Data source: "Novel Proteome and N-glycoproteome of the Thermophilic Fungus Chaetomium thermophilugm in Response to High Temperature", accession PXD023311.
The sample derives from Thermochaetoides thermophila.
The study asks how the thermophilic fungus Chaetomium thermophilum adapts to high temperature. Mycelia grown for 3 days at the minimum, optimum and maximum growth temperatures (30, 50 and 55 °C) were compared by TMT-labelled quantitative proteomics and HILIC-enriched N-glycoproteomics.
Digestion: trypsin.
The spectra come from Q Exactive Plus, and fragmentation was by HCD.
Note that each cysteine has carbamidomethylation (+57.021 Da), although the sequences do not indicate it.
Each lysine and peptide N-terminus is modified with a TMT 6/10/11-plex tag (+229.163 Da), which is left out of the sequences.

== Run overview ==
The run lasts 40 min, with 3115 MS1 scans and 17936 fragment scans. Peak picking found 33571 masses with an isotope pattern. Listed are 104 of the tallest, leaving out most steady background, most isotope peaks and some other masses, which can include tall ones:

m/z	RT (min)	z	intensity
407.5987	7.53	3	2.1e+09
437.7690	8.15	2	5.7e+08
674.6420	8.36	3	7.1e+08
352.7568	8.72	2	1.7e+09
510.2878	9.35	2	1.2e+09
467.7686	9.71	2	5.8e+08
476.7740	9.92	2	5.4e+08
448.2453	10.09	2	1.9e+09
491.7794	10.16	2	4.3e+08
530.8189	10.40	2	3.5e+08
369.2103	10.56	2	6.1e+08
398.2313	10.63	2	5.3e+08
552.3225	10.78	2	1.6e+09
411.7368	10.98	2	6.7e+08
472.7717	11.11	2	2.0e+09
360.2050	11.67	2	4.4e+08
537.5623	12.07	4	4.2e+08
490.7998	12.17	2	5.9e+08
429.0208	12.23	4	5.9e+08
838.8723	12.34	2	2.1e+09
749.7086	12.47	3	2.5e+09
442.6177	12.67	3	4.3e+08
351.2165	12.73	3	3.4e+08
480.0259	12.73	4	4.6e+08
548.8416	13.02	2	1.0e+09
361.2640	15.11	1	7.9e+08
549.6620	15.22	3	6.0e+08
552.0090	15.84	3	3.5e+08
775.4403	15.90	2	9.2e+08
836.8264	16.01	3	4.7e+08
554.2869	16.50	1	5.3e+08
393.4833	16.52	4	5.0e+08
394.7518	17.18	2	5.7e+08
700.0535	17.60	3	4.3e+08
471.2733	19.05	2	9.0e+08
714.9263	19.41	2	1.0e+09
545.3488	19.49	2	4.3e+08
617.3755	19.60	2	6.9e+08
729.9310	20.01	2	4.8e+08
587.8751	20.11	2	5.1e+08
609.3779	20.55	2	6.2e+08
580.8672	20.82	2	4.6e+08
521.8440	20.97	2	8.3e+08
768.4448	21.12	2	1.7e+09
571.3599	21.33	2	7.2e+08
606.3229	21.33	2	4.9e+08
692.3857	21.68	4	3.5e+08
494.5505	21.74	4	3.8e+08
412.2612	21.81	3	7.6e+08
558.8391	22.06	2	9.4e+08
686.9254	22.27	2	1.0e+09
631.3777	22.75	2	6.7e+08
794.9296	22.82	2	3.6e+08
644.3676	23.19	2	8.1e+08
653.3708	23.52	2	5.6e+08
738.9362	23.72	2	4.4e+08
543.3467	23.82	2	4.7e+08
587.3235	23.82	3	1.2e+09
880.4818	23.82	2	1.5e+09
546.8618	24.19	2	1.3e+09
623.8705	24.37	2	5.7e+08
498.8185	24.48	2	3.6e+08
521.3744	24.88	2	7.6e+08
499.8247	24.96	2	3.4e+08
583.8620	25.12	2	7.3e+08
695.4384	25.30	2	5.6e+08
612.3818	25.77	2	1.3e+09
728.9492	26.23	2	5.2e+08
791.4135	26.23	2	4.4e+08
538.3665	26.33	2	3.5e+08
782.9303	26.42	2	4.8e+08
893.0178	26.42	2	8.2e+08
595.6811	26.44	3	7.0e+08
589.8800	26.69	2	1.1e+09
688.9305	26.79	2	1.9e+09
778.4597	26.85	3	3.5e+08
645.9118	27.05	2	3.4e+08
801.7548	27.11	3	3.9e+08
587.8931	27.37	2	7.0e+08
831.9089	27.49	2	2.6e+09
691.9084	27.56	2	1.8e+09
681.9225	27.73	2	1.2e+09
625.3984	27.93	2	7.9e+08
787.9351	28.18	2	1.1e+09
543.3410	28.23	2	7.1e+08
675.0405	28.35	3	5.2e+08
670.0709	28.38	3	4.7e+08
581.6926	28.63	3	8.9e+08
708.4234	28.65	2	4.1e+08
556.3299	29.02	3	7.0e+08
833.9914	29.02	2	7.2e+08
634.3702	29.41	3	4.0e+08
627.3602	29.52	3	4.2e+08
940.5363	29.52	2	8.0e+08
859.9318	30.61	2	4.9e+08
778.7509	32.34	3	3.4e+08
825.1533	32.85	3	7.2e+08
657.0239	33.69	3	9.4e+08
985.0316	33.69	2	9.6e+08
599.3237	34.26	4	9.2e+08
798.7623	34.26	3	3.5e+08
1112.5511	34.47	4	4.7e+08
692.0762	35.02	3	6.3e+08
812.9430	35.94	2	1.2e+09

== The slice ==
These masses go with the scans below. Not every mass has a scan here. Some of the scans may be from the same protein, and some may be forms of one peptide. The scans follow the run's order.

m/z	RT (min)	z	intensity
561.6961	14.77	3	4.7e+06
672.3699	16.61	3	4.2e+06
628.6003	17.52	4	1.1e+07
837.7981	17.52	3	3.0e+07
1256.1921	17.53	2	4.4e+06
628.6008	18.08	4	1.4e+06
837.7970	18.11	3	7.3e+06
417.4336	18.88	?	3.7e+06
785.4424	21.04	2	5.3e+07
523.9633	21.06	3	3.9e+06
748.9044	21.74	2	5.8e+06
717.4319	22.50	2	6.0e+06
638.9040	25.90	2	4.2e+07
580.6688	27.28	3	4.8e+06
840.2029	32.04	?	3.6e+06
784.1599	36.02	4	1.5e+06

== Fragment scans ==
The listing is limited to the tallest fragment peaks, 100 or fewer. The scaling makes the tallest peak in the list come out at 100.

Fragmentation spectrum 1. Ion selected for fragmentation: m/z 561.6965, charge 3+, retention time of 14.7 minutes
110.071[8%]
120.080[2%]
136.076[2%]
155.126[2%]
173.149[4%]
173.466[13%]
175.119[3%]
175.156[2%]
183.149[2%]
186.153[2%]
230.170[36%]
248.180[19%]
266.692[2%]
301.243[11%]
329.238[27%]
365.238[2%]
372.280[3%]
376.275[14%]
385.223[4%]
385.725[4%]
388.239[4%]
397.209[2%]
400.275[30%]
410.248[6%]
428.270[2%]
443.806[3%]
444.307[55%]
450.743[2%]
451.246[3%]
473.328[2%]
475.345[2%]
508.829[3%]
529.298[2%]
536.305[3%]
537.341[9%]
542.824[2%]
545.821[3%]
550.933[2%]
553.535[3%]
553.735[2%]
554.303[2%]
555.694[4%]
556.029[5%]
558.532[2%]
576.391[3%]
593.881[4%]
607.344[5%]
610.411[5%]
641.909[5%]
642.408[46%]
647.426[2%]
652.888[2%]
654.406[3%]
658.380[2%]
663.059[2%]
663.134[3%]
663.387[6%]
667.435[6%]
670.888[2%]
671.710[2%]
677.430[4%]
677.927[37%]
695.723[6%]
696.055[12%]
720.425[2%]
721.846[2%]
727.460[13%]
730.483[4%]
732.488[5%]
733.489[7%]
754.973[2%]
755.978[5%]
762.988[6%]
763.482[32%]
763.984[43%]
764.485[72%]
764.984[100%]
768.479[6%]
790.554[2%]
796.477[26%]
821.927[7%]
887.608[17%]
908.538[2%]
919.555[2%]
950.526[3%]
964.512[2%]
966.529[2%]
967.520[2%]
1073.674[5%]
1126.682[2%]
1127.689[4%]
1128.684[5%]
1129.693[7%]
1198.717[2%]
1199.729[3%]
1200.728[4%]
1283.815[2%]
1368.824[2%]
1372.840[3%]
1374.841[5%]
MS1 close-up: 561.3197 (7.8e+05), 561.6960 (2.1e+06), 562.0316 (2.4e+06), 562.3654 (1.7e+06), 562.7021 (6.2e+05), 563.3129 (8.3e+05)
Interpreted peaks:
* 230.170 = cleaved tag
* 301.243 = a1
* 329.238 = b1
* 372.280 = a2
* 376.275 = y1
* 397.209 = internal PIGE
* 400.275 = b2
* 444.307 = y4(2+)
* 508.829 = y5(2+)
* 537.341 = y6(2+)
* 555.694 = parent-18(3+)
* 556.029 = parent-18(3+) M+1
* 593.881 = y7(2+)
* 610.411 = b4
* 642.408 = y8(2+)
* 654.406 = b9(2+)
* 667.435 = b5
* 677.927 = y9(2+)
* 768.479 = a6
* 790.554 = y3
* 796.477 = b6
* 887.608 = y4
* 1073.674 = y6
* 1283.815 = y8
Leading candidate: VAPIGEPGKK
Confidence in the match: near certain, 99%
From: AAA+ ATPase domain-containing protein (CTHT_0074170, G0SI18, Chaetomium thermophilum)

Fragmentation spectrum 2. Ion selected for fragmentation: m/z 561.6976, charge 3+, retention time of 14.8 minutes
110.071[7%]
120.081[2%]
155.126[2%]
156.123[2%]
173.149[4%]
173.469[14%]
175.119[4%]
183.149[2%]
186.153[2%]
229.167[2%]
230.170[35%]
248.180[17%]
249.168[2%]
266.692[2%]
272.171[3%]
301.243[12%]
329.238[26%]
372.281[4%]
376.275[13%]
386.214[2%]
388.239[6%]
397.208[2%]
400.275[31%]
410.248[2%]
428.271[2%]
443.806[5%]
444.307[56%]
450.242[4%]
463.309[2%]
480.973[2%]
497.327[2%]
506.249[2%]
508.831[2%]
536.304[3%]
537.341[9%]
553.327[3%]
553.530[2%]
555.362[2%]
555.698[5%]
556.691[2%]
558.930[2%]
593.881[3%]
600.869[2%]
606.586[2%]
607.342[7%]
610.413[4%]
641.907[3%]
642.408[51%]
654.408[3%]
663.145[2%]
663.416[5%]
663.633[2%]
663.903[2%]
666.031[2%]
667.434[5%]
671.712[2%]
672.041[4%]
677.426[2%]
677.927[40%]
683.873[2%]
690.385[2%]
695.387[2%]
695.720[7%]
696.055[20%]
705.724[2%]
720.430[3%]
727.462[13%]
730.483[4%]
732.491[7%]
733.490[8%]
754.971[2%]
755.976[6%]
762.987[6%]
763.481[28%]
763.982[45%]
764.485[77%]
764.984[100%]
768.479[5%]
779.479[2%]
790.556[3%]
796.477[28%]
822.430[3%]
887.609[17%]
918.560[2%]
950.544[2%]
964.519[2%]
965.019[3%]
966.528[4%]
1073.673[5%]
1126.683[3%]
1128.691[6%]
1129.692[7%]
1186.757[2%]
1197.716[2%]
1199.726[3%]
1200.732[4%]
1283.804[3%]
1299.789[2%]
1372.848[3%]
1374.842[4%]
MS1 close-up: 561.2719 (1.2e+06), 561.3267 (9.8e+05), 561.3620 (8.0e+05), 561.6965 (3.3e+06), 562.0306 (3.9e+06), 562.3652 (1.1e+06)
The same precursor as scan 1 and at about the same time. Shared peaks include scan 1's y4(2+), y5(2+), y6, y6(2+), y7(2+), y8, y8(2+) and y9(2+).
Interpreted peaks:
* 230.170 = cleaved tag
* 301.243 = a1
* 329.238 = b1
* 372.281 = a2
* 376.275 = y1
* 397.208 = internal PIGE
* 400.275 = b2
* 444.307 = y4(2+)
* 497.327 = b3
* 508.831 = y5(2+)
* 537.341 = y6(2+)
* 555.698 = parent-18(3+)
* 593.881 = y7(2+)
* 610.413 = b4
* 642.408 = y8(2+)
* 654.408 = b9(2+)
* 667.434 = b5
* 677.927 = y9(2+)
* 768.479 = a6
* 790.556 = y3
* 796.477 = b6
* 887.609 = y4
* 950.544 = b8
* 1073.673 = y6
* 1186.757 = y7
* 1283.804 = y8
Leading candidate: VAPIGEPGKK
Confidence in the match: near certain, 99%
From: AAA+ ATPase domain-containing protein (CTHT_0074170, G0SI18, Chaetomium thermophilum)

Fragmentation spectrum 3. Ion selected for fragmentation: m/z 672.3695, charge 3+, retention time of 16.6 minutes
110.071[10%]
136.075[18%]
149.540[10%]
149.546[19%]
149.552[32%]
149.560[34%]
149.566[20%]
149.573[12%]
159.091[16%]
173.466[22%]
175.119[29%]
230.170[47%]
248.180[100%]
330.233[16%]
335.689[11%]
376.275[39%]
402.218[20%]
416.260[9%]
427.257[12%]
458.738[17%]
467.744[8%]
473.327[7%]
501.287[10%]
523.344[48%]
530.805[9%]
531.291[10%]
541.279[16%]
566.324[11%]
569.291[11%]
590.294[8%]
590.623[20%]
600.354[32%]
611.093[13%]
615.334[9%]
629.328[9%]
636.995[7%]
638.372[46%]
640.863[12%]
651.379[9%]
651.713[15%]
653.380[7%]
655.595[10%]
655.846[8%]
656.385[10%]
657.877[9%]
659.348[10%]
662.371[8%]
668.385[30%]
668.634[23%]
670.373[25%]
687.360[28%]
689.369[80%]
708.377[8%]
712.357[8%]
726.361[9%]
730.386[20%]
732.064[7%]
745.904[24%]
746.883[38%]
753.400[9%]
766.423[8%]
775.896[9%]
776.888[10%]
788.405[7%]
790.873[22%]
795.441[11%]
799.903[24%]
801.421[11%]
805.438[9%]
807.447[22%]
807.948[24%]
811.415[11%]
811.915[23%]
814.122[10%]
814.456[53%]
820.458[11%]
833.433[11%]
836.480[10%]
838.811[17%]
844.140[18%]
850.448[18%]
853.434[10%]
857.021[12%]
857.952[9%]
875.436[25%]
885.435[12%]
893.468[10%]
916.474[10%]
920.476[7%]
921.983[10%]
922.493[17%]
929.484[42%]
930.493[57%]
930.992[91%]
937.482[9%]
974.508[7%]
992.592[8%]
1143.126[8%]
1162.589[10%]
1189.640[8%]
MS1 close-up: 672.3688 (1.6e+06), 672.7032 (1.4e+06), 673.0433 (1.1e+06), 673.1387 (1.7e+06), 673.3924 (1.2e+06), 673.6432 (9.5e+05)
Interpreted peaks: nothing assigned
Leading candidate: unknown

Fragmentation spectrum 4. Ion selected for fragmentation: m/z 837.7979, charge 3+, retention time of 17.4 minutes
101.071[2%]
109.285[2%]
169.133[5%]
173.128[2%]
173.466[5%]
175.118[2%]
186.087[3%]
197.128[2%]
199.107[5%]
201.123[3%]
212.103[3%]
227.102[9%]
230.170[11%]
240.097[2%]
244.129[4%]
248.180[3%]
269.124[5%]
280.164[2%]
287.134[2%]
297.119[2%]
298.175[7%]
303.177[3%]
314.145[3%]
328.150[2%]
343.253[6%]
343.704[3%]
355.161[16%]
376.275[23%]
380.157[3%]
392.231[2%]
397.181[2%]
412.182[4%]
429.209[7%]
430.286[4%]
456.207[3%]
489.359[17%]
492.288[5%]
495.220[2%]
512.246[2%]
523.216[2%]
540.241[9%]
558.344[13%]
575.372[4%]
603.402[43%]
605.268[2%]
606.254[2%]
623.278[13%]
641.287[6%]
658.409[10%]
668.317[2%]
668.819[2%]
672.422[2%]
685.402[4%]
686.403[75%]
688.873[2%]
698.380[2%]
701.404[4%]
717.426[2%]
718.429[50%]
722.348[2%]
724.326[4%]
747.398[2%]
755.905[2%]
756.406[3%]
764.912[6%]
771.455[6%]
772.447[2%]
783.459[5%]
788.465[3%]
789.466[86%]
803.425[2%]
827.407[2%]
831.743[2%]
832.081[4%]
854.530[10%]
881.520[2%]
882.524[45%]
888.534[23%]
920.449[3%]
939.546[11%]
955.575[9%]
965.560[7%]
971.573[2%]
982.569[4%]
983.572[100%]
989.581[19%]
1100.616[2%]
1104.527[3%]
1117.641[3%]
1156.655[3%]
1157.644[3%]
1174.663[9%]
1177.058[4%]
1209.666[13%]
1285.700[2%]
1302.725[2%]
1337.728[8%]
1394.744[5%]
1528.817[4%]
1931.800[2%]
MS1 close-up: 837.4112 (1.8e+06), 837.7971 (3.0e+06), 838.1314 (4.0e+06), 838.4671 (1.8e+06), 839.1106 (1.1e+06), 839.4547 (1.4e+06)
Interpreted peaks:
* 101.071 = immonium Q
* 169.133 = internal PV-28
* 173.128 = internal VT-28
* 186.087 = internal QG
* 197.128 = internal PV
* 199.107 = internal TP
* 201.123 = internal VT
* 227.102 = internal PE
* 230.170 = cleaved tag
* 269.124 = internal GQT-18
* 280.164 = internal PVT-18
* 287.134 = internal GQT
* 298.175 = internal PVT
* 314.145 = internal QGQ
* 328.150 = internal TPE
* 343.253 = b1
* 355.161 = internal PEQ
* 376.275 = y1
* 412.182 = internal PEQG
* 430.286 = b2
* 456.207 = internal TPEQ
* 489.359 = y2
* 540.241 = internal PEQGQ
* 558.344 = b3
* 603.402 = y3
* 641.287 = internal PEQGQT
* 658.409 = a4
* 686.403 = b4
* 701.404 = y4-17
* 718.429 = y4
* 755.905 = y12-18(2+)
* 756.406 = y12-18(2+) M+1
* 764.912 = y12(2+)
* 772.447 = y5-17
* 783.459 = b5
* 789.466 = y5
* 854.530 = a6
* 882.524 = b6
* 888.534 = y6
* 955.575 = a7
* 965.560 = b7-18
* 971.573 = y7-18
* 983.572 = b7
* 989.581 = y7
* 1100.616 = y8-17
* 1117.641 = y8
* 1156.655 = y9-18
* 1157.644 = y9-17
* 1174.663 = y9
* 1209.666 = b9
* 1285.700 = y10-17
* 1302.725 = y10
* 1337.728 = b10
* 1394.744 = b11
* 1528.817 = y12
Leading candidate: ISQQPVTPEQGQTVAN[Deamidated]NIK
Confidence in the match: near certain, 98%
From: GTP-binding protein rho1-like protein (CTHT_0013650, G0S1H8, Chaetomium thermophilum)

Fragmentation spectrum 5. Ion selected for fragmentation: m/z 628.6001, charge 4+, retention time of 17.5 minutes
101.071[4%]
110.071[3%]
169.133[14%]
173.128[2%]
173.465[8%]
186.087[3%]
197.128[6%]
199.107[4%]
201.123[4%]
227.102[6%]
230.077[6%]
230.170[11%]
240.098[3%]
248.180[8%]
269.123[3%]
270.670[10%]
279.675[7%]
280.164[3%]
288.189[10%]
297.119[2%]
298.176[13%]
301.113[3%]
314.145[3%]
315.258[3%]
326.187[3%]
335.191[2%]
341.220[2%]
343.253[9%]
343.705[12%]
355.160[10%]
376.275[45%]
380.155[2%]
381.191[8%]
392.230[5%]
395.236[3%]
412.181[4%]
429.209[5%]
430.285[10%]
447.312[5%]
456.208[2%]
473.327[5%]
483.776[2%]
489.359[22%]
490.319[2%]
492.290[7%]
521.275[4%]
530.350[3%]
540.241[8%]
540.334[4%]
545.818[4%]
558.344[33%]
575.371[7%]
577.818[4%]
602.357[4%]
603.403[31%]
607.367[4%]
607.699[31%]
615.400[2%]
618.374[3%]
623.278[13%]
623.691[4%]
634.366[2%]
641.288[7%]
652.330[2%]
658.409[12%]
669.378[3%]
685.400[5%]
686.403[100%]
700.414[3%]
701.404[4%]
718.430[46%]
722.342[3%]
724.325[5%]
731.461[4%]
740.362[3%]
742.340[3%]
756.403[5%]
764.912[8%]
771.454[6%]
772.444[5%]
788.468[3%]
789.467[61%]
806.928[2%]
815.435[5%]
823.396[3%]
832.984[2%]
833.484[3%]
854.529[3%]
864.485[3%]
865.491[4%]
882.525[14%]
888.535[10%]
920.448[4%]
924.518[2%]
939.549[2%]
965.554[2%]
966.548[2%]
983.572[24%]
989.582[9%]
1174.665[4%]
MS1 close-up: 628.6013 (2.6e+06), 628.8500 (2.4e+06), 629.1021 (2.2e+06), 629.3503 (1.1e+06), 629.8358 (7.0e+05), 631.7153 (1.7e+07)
The same neutral mass as scan 4, at another charge and at about the same time. Recurring here: scan 4's y2, y3, y4, y5, y6, y7, y9 and y12(2+).
Interpreted peaks:
* 101.071 = immonium Q
* 169.133 = internal PV-28
* 173.128 = internal VT-28
* 186.087 = internal QG
* 197.128 = internal PV
* 199.107 = internal TP
* 201.123 = internal VT
* 227.102 = internal PE
* 230.077 = internal N[Deamidated]N
* 230.170 = cleaved tag
* 280.164 = internal PVT-18
* 298.176 = internal PVT
* 301.113 = internal AN[Deamidated]N
* 314.145 = internal QGQ
* 315.258 = a1
* 343.253 = b1
* 355.160 = internal PEQ
* 376.275 = y1
* 395.236 = y5(2+)
* 412.181 = internal PEQG
* 430.285 = b2
* 456.208 = internal TPEQ
* 489.359 = y2
* 530.350 = a3
* 540.241 = internal PEQGQ
* 540.334 = b3-18
* 558.344 = b3
* 603.403 = y3
* 641.288 = internal PEQGQT
* 652.330 = internal PVTPEQ
* 658.409 = a4
* 669.378 = b4-17
* 686.403 = b4
* 700.414 = y4-18
* 701.404 = y4-17
* 718.430 = y4
* 756.403 = y12-17(2+)
* 764.912 = y12(2+)
* 772.444 = y5-17
* 789.467 = y5
* 806.928 = y13-17(2+)
* 815.435 = y13(2+)
* 854.529 = a6
* 865.491 = b6-17
* 882.525 = b6
* 888.535 = y6
* 965.554 = b7-18
* 966.548 = b7-17
* 983.572 = b7
* 989.582 = y7
* 1174.665 = y9
Leading candidate: ISQQPVTPEQGQTVAN[Deamidated]NIK
Confidence in the match: very likely, 95%
From: GTP-binding protein rho1-like protein (CTHT_0013650, G0S1H8, Chaetomium thermophilum)

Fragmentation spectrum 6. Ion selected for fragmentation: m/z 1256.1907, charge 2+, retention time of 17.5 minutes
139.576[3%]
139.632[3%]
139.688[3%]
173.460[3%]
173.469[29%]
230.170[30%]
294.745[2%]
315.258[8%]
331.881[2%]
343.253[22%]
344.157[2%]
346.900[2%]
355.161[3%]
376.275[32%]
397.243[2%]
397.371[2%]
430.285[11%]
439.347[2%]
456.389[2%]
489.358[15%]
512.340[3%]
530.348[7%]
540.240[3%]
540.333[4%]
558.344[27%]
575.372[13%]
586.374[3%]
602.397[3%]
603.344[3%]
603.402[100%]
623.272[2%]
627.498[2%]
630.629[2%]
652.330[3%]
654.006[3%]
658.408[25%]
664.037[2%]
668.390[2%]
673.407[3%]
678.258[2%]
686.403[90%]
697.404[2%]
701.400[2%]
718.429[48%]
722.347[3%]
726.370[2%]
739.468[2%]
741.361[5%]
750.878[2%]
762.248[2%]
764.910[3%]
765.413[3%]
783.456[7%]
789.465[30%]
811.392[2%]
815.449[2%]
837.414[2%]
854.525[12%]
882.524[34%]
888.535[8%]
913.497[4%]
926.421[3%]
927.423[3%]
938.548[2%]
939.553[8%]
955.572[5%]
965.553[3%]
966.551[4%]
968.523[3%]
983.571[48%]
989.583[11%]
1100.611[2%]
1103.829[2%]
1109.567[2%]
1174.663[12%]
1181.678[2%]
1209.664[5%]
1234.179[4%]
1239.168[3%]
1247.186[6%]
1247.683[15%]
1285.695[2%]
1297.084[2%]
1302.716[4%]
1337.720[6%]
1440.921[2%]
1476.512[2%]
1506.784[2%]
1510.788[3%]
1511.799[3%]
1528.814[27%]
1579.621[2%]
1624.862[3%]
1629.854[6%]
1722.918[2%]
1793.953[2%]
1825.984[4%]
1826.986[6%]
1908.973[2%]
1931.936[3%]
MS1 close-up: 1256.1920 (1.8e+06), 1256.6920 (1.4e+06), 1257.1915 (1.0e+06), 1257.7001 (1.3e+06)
The same neutral mass as scan 5, in a different charge state and at about the same time. The peaks in common include that scan's y2, y3, y4, y5, y6, y7, y9 and y12(2+).
Interpreted peaks:
* 230.170 = cleaved tag
* 315.258 = a1
* 343.253 = b1
* 344.157 = internal SQQ
* 355.161 = internal PEQ
* 376.275 = y1
* 430.285 = b2
* 489.358 = y2
* 530.348 = a3
* 540.240 = internal PEQGQ
* 540.333 = b3-18
* 558.344 = b3
* 586.374 = y3-17
* 603.402 = y3
* 652.330 = internal PVTPEQ
* 658.408 = a4
* 668.390 = b4-18
* 686.403 = b4
* 701.400 = y4-17
* 718.429 = y4
* 764.910 = y12(2+)
* 765.413 = y12(2+) M+1
* 783.456 = b5
* 789.465 = y5
* 854.525 = a6
* 882.524 = b6
* 888.535 = y6
* 913.497 = y15(2+)
* 955.572 = a7
* 965.553 = b7-18
* 966.551 = b7-17
* 968.523 = y16-18(2+)
* 983.571 = b7
* 989.583 = y7
* 1100.611 = y8-17
* 1174.663 = y9
* 1181.678 = a9
* 1209.664 = b9
* 1247.186 = parent-18(2+)
* 1247.683 = parent-17(2+)
* 1285.695 = y10-17
* 1302.716 = y10
* 1337.720 = b10
* 1511.799 = y12-17
* 1528.814 = y12
* 1629.854 = y13
* 1722.918 = b14
* 1793.953 = b15
* 1825.984 = y15
* 1826.986 = y15 M+1
* 1908.973 = b16
Leading candidate: ISQQPVTPEQGQTVAN[Deamidated]NIK
Confidence in the match: near certain, 99%
From: GTP-binding protein rho1-like protein (CTHT_0013650, G0S1H8, Chaetomium thermophilum)

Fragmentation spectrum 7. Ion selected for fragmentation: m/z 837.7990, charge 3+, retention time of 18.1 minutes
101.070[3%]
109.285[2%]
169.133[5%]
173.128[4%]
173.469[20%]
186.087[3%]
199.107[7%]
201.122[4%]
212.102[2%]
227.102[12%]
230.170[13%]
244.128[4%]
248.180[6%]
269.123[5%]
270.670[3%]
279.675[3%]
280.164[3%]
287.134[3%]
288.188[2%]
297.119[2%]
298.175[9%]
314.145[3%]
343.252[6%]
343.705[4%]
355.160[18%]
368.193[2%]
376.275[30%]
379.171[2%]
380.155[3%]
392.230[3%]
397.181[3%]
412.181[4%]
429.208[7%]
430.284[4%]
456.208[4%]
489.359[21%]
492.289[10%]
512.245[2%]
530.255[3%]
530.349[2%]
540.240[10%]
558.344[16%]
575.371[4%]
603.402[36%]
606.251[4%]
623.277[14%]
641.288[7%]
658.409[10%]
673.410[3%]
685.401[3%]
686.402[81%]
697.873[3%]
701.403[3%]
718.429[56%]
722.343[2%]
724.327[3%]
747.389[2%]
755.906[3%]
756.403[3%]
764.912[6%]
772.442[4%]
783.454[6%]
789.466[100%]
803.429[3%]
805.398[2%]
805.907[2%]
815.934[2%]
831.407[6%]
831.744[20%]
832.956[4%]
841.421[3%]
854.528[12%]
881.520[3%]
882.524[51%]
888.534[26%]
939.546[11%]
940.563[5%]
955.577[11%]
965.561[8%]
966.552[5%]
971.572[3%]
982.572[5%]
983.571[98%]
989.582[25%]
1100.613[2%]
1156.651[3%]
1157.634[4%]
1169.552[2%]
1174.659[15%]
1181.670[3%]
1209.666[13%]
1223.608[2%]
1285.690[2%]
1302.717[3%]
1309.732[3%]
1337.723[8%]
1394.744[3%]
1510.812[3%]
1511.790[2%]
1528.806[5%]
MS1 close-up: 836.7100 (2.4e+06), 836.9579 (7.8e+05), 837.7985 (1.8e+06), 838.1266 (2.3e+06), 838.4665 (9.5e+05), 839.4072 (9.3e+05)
The same precursor as scan 4. The peaks in common include that scan's y4, y5, y6, y7, y9, y10, y12 and y12(2+).
Interpreted peaks:
* 101.070 = immonium Q
* 173.128 = internal VT-28
* 186.087 = internal QG
* 199.107 = internal TP
* 201.122 = internal VT
* 227.102 = internal PE
* 230.170 = cleaved tag
* 269.123 = internal GQT-18
* 280.164 = internal PVT-18
* 287.134 = internal GQT
* 298.175 = internal PVT
* 314.145 = internal QGQ
* 343.252 = b1
* 355.160 = internal PEQ
* 376.275 = y1
* 412.181 = internal PEQG
* 430.284 = b2
* 456.208 = internal TPEQ
* 489.359 = y2
* 530.349 = a3
* 540.240 = internal PEQGQ
* 558.344 = b3
* 603.402 = y3
* 641.288 = internal PEQGQT
* 658.409 = a4
* 686.402 = b4
* 701.403 = y4-17
* 718.429 = y4
* 755.906 = y12-18(2+)
* 756.403 = y12-17(2+)
* 764.912 = y12(2+)
* 772.442 = y5-17
* 783.454 = b5
* 789.466 = y5
* 854.528 = a6
* 882.524 = b6
* 888.534 = y6
* 955.577 = a7
* 965.561 = b7-18
* 966.552 = b7-17
* 971.572 = y7-18
* 983.571 = b7
* 989.582 = y7
* 1100.613 = y8-17
* 1156.651 = y9-18
* 1157.634 = y9-17
* 1174.659 = y9
* 1181.670 = a9
* 1209.666 = b9
* 1285.690 = y10-17
* 1302.717 = y10
* 1309.732 = a10
* 1337.723 = b10
* 1394.744 = b11
* 1510.812 = y12-18
* 1511.790 = y12-17
* 1528.806 = y12
Leading candidate: ISQQPVTPEQGQTVAN[Deamidated]NIK
Confidence in the match: very likely, 95%
From: GTP-binding protein rho1-like protein (CTHT_0013650, G0S1H8, Chaetomium thermophilum)

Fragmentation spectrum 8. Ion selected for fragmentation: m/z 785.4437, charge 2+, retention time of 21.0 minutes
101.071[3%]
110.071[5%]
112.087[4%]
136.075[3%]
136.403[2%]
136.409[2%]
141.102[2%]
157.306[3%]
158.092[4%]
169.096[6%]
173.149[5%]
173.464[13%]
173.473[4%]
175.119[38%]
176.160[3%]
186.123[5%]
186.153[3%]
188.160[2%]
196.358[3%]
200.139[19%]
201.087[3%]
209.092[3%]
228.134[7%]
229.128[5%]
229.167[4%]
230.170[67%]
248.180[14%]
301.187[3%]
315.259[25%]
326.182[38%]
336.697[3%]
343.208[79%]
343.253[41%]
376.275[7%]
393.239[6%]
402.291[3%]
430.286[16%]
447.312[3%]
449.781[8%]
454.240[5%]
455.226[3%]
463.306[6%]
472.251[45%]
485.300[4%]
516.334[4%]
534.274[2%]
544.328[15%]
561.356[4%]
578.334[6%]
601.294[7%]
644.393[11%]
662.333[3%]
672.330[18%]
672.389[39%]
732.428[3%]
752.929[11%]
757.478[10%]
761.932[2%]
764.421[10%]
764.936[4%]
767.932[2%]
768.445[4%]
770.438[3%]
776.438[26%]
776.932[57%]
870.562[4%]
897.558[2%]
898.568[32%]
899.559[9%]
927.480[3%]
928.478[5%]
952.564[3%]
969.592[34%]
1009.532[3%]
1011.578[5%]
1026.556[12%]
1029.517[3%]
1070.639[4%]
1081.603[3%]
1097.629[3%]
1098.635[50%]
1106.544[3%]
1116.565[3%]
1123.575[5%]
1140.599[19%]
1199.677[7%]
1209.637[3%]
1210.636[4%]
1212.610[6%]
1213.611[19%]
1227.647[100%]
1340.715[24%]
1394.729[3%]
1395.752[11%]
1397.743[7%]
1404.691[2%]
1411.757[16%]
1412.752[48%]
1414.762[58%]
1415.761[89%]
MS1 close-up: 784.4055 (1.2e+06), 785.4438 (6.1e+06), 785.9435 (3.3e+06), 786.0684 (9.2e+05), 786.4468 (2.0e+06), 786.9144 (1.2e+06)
Interpreted peaks:
* 101.071 = immonium Q
* 112.087 = immonium R-17
* 141.102 = internal PA-28
* 158.092 = y1-17
* 169.096 = internal PA
* 175.119 = y1
* 201.087 = internal AE
* 229.128 = y2-17
* 230.170 = cleaved tag
* 315.259 = a1
* 326.182 = y3-17
* 343.208 = y3
* 343.253 = b1
* 402.291 = a2
* 430.286 = b2
* 454.240 = y4-18
* 455.226 = y4-17
* 472.251 = y4
* 516.334 = a3
* 544.328 = b3
* 601.294 = y5
* 644.393 = a4
* 672.330 = y6
* 672.389 = b4
* 768.445 = b5-17
* 776.438 = parent-18(2+)
* 776.932 = parent-17(2+)
* 952.564 = b7-17
* 969.592 = b7
* 1009.532 = y9-17
* 1026.556 = y9
* 1070.639 = a8
* 1081.603 = b8-17
* 1098.635 = b8
* 1123.575 = y10-17
* 1140.599 = y10
Leading candidate: LSNQLLAEEPAR
Confidence in the match: near certain, 99%
From: methionine--tRNA ligase (CTHT_0026690, G0S6M0, Chaetomium thermophilum)

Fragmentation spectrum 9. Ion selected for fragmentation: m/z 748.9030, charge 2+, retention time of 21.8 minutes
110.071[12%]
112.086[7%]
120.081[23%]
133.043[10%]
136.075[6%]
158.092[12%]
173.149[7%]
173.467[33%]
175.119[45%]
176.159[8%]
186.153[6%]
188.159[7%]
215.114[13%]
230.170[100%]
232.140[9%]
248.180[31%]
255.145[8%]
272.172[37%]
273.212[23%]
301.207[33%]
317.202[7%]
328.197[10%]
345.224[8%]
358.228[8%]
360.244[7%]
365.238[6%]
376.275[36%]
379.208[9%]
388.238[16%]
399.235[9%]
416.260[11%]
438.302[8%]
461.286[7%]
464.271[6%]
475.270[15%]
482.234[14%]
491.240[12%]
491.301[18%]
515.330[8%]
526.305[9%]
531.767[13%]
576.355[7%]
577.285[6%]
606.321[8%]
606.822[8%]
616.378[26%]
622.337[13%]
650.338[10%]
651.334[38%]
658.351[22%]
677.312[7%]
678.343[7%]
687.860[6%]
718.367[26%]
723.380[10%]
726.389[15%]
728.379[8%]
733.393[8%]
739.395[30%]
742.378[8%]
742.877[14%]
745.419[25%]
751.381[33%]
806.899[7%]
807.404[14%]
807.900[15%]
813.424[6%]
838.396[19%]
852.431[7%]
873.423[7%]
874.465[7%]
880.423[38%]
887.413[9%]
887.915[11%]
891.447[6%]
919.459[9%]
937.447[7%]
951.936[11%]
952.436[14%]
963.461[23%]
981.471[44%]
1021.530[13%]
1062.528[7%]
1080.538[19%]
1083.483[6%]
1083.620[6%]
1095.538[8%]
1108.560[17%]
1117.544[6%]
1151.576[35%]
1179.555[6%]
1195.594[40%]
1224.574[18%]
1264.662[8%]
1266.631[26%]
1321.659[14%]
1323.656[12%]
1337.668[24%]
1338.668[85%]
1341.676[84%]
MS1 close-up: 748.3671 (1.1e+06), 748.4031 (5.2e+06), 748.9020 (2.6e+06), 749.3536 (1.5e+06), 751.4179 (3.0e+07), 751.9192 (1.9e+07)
Interpreted peaks:
* 112.086 = immonium R-17
* 120.081 = immonium F
* 158.092 = y1-17
* 175.119 = y1
* 215.114 = y2-17
* 230.170 = cleaved tag
* 232.140 = y2
* 273.212 = a1
* 301.207 = b1
* 328.197 = y3-17
* 345.224 = y3
* 360.244 = a2
* 388.238 = b2
* 399.235 = y4-17
* 416.260 = y4
* 475.270 = b3
* 515.330 = y5
* 616.378 = y6
* 622.337 = b4
* 739.395 = parent-18(2+)
* 745.419 = y7
* 751.381 = b5
* 852.431 = a6
* 874.465 = y8
* 880.423 = b6
* 963.461 = b7-18
* 981.471 = b7
* 1021.530 = y9
* 1062.528 = b8-18
* 1080.538 = b8
* 1108.560 = y10
* 1151.576 = b9
* 1195.594 = y11
* 1264.662 = b10
Leading candidate: ASSFEETVALGR picked at isotope +1
Confidence in the match: near certain, 99%
From: Nudix hydrolase domain-containing protein (CTHT_0071040, G0SFJ3, Chaetomium thermophilum)

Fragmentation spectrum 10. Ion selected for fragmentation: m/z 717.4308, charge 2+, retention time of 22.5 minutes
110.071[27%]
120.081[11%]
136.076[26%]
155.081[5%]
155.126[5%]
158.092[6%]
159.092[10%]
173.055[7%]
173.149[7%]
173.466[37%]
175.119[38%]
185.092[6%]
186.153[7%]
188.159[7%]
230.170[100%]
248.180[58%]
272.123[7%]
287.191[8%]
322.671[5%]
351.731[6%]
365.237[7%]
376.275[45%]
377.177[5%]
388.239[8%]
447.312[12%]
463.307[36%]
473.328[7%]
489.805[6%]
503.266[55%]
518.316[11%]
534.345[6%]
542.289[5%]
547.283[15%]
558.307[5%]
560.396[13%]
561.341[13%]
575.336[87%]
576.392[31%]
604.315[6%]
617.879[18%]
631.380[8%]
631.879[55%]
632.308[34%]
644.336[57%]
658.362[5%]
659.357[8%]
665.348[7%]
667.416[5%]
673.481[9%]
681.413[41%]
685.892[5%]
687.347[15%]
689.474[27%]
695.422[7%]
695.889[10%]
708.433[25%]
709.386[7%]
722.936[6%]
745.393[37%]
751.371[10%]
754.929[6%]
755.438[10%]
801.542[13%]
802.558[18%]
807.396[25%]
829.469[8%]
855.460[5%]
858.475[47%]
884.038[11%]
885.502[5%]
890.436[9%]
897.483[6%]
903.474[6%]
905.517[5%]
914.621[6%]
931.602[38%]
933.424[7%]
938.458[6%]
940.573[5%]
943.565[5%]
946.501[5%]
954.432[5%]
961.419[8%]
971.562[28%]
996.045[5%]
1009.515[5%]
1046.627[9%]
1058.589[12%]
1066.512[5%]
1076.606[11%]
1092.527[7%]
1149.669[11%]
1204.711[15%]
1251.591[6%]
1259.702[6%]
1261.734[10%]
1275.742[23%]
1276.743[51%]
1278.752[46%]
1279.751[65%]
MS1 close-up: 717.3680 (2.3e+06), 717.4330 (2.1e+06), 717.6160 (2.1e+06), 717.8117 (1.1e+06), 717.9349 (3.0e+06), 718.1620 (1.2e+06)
Interpreted peaks:
* 230.170 = cleaved tag
* 287.191 = b1
* 376.275 = y1
* 388.239 = b2
* 463.307 = y2
* 503.266 = b3
* 576.392 = y3
* 604.315 = a4
* 632.308 = b4
* 689.474 = y4
* 708.433 = parent-18(2+)
* 745.393 = b5
* 802.558 = y5
* 858.475 = b6
* 931.602 = y6
* 943.565 = a7
* 971.562 = b7
* 1046.627 = y7
* 1058.589 = b8
Leading candidate: GTDEILLSK
Confidence in the match: near certain, 99%
From: Amidophosphoribosyltransferase-like protein (CTHT_0065840, G0SGC6, Chaetomium thermophilum)
Probably co-isolated: KDLYGNIVM[Oxidation]SGGTTM[Oxidation]YPGLSDR [z=4] - y1 175.119, y3 377.177, y5 547.283, y6 644.336, y7 807.396, y8 954.432, b6 1149.669

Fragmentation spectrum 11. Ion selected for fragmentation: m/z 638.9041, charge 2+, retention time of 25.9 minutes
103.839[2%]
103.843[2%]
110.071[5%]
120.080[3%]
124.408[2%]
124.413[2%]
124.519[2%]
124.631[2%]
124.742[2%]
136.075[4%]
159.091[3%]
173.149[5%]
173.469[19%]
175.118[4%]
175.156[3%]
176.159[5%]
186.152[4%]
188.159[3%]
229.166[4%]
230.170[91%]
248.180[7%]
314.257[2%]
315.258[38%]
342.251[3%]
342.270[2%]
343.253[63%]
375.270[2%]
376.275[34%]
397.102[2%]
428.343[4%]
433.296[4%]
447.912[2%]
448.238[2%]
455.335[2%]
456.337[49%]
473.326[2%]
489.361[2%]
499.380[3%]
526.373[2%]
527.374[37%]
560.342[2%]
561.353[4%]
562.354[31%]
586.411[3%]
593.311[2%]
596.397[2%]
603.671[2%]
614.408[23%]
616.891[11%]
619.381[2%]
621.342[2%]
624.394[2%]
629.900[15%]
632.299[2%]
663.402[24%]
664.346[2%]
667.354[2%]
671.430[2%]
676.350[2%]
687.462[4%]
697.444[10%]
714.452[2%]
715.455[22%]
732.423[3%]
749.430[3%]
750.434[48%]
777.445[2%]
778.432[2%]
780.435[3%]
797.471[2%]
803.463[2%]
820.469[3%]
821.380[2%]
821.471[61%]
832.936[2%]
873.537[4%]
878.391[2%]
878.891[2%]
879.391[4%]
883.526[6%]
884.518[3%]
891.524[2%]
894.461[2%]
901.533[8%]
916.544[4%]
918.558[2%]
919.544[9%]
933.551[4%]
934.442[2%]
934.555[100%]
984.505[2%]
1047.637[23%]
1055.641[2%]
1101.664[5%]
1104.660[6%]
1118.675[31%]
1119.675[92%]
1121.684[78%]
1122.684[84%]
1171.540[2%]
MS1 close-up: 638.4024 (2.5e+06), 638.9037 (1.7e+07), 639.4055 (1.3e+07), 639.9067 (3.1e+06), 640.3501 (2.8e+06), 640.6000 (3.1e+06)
Interpreted peaks:
* 159.091 = immonium W
* 230.170 = cleaved tag
* 315.258 = a1
* 343.253 = b1
* 376.275 = y1
* 428.343 = a2
* 456.337 = b2
* 499.380 = a3
* 527.374 = b3
* 562.354 = y2
* 586.411 = a4
* 596.397 = b4-18
* 614.408 = b4
* 629.900 = parent-18(2+)
* 663.402 = y3
* 687.462 = a5
* 697.444 = b5-18
* 715.455 = b5
* 732.423 = y4-18
* 750.434 = y4
* 803.463 = y5-18
* 821.471 = y5
* 873.537 = a6
* 883.526 = b6-18
* 901.533 = b6
* 916.544 = y6-18
* 934.555 = y6
Leading candidate: ILASTWK
Confidence in the match: near certain, 99%
From: Histidine biosynthesis trifunctional protein (CTHT_0060690, G0SF38, Chaetomium thermophilum)

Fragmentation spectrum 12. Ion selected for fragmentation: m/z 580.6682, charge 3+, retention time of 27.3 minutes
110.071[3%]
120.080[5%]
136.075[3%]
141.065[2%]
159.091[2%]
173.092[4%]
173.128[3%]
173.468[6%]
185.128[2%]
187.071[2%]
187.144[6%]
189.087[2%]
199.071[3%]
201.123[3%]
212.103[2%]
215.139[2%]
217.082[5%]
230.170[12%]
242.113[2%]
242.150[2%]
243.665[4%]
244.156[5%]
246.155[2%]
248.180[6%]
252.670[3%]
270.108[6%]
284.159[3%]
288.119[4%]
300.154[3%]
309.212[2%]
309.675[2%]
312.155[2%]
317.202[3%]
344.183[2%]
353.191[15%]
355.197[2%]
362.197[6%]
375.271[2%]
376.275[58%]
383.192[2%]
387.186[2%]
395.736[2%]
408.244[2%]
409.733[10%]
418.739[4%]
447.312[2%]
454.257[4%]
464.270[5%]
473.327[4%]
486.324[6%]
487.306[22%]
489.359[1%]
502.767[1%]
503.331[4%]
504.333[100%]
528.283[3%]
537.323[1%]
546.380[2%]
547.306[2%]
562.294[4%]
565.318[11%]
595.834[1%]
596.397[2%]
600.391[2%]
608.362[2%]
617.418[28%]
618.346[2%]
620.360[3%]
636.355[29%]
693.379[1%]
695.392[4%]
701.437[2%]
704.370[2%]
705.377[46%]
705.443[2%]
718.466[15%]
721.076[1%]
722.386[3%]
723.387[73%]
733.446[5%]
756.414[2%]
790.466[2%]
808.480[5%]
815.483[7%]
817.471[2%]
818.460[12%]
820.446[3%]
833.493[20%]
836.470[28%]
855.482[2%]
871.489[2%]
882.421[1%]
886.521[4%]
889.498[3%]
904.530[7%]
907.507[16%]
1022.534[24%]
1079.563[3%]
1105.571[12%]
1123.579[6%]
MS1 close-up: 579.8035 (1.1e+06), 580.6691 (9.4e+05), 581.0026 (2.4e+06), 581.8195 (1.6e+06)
Interpreted peaks:
* 120.080 = immonium F
* 173.092 = internal TA
* 173.128 = internal SL-28
* 185.128 = internal LA
* 187.071 = internal AD
* 187.144 = internal TL-28
* 189.087 = internal DT-28
* 199.071 = internal DT-18
* 201.123 = internal SL
* 215.139 = internal TL
* 217.082 = internal DT
* 230.170 = cleaved tag
* 242.150 = internal LQ
* 244.156 = y2-17(2+)
* 252.670 = y2(2+)
* 270.108 = internal ADT-18
* 288.119 = internal ADT
* 300.154 = internal LAD
* 309.212 = y3(2+)
* 317.202 = b1
* 376.275 = y1
* 387.186 = internal SLAD
* 408.244 = y5-18(2+)
* 464.270 = b2
* 486.324 = y2-18
* 487.306 = y2-17
* 504.333 = y2
* 537.323 = a3
* 547.306 = b3-18
* 565.318 = b3
* 600.391 = y3-17
* 608.362 = a4
* 617.418 = y3
* 618.346 = b4-18
* 636.355 = b4
* 695.392 = a5
* 701.437 = y4-17
* 705.377 = b5-18
* 718.466 = y4
* 723.387 = b5
* 808.480 = a6
* 815.483 = y5-18
* 818.460 = b6-18
* 833.493 = y5
* 836.470 = b6
* 886.521 = y6-18
* 889.498 = b7-18
* 904.530 = y6
* 907.507 = b7
* 1022.534 = b8
* 1105.571 = b9-18
* 1123.579 = b9
Leading candidate: SFTASLADTLQK
Confidence in the match: near certain, 99%
From: C2H2-type domain-containing protein (CTHT_0050780, G0SD46, Chaetomium thermophilum)

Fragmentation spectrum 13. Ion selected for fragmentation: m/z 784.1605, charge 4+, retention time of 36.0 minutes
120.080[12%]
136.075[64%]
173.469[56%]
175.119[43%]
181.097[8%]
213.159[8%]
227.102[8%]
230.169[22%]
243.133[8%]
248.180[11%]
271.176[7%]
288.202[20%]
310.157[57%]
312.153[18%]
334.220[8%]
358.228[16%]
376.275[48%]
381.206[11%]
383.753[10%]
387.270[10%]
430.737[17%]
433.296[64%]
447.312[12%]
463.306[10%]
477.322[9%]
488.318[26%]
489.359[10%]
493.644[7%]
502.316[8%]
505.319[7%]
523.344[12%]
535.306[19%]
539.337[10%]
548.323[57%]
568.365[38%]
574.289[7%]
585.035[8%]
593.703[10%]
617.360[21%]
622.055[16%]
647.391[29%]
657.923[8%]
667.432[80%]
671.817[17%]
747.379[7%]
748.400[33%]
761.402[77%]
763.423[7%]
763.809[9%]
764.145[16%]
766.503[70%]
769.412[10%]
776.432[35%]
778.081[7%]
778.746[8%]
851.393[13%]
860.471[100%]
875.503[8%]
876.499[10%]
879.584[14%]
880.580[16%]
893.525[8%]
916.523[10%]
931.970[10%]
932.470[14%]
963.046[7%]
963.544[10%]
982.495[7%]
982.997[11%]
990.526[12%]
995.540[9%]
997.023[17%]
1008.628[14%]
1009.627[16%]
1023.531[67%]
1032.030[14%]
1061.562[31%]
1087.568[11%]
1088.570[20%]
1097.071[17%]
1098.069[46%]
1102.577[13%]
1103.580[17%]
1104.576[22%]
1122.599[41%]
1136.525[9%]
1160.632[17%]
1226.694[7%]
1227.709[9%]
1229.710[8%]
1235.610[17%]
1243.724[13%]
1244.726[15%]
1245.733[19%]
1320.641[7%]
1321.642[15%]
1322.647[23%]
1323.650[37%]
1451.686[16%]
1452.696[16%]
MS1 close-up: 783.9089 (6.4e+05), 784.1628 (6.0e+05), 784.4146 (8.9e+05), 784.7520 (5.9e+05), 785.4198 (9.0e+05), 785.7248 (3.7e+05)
Interpreted peaks:
* 120.080 = immonium F
* 136.075 = immonium Y
* 230.169 = cleaved tag
* 376.275 = y1
* 433.296 = y2
* 535.306 = b3
* 548.323 = y3
* 574.289 = internal PTVFE
* 647.391 = y4
* 761.402 = b5
* 776.432 = y5
* 860.471 = b6
* 875.503 = y6
* 876.499 = y6 M+1
* 990.526 = y7
* 995.540 = a7
* 1023.531 = b7
* 1061.562 = y8
* 1122.599 = b8
* 1160.632 = y9
Leading candidate: GTFPEVYVPTVFENYVADVEVDGK picked at isotope +1
Confidence in the match: near certain, 98%
From: GTP-binding protein rho1-like protein (CTHT_0013650, G0S1H8, Chaetomium thermophilum)

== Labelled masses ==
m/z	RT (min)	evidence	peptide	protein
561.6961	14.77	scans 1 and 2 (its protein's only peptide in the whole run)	VAPIGEPGKK	AAA+ ATPase domain-containing protein (G0SI18) (rests on one peptide)
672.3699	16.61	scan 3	unassigned	-
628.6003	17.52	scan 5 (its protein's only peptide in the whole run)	ISQQPVTPEQGQTVAN[Deamidated]NIK	GTP-binding protein rho1-like protein (G0S1H8) (rests on one peptide)
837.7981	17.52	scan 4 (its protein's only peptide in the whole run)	ISQQPVTPEQGQTVAN[Deamidated]NIK	GTP-binding protein rho1-like protein (G0S1H8) (rests on one peptide)
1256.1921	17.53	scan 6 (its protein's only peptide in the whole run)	ISQQPVTPEQGQTVAN[Deamidated]NIK	GTP-binding protein rho1-like protein (G0S1H8) (rests on one peptide)
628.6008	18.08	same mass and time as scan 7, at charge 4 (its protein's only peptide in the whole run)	ISQQPVTPEQGQTVAN[Deamidated]NIK	GTP-binding protein rho1-like protein (G0S1H8) (rests on one peptide)
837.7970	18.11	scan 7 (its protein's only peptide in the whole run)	ISQQPVTPEQGQTVAN[Deamidated]NIK	GTP-binding protein rho1-like protein (G0S1H8) (rests on one peptide)
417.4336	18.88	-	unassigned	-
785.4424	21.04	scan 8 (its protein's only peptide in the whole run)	LSNQLLAEEPAR	methionine--tRNA ligase (G0S6M0) (rests on one peptide)
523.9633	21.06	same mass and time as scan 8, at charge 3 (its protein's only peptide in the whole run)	LSNQLLAEEPAR	methionine--tRNA ligase (G0S6M0) (rests on one peptide)
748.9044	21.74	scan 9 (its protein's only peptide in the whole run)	ASSFEETVALGR picked at isotope +1	Nudix hydrolase domain-containing protein (G0SFJ3) (rests on one peptide)
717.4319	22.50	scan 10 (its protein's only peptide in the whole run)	GTDEILLSK	Amidophosphoribosyltransferase-like protein (G0SGC6) (rests on one peptide)
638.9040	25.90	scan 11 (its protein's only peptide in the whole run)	ILASTWK	Histidine biosynthesis trifunctional protein (G0SF38) (rests on one peptide)
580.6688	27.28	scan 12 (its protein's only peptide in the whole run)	SFTASLADTLQK	C2H2-type domain-containing protein (G0SD46) (rests on one peptide)
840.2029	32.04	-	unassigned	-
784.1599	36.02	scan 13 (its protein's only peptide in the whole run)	GTFPEVYVPTVFENYVADVEVDGK picked at isotope +1	GTP-binding protein rho1-like protein (G0S1H8) (rests on one peptide)

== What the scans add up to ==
- Scans 4, 5, 6, 7 and 13: 2 peptides of GTP-binding protein rho1-like protein (CTHT_0013650, G0S1H8, Chaetomium thermophilum). These scans cover residues 29-52 and 135-153 of its 194 residues.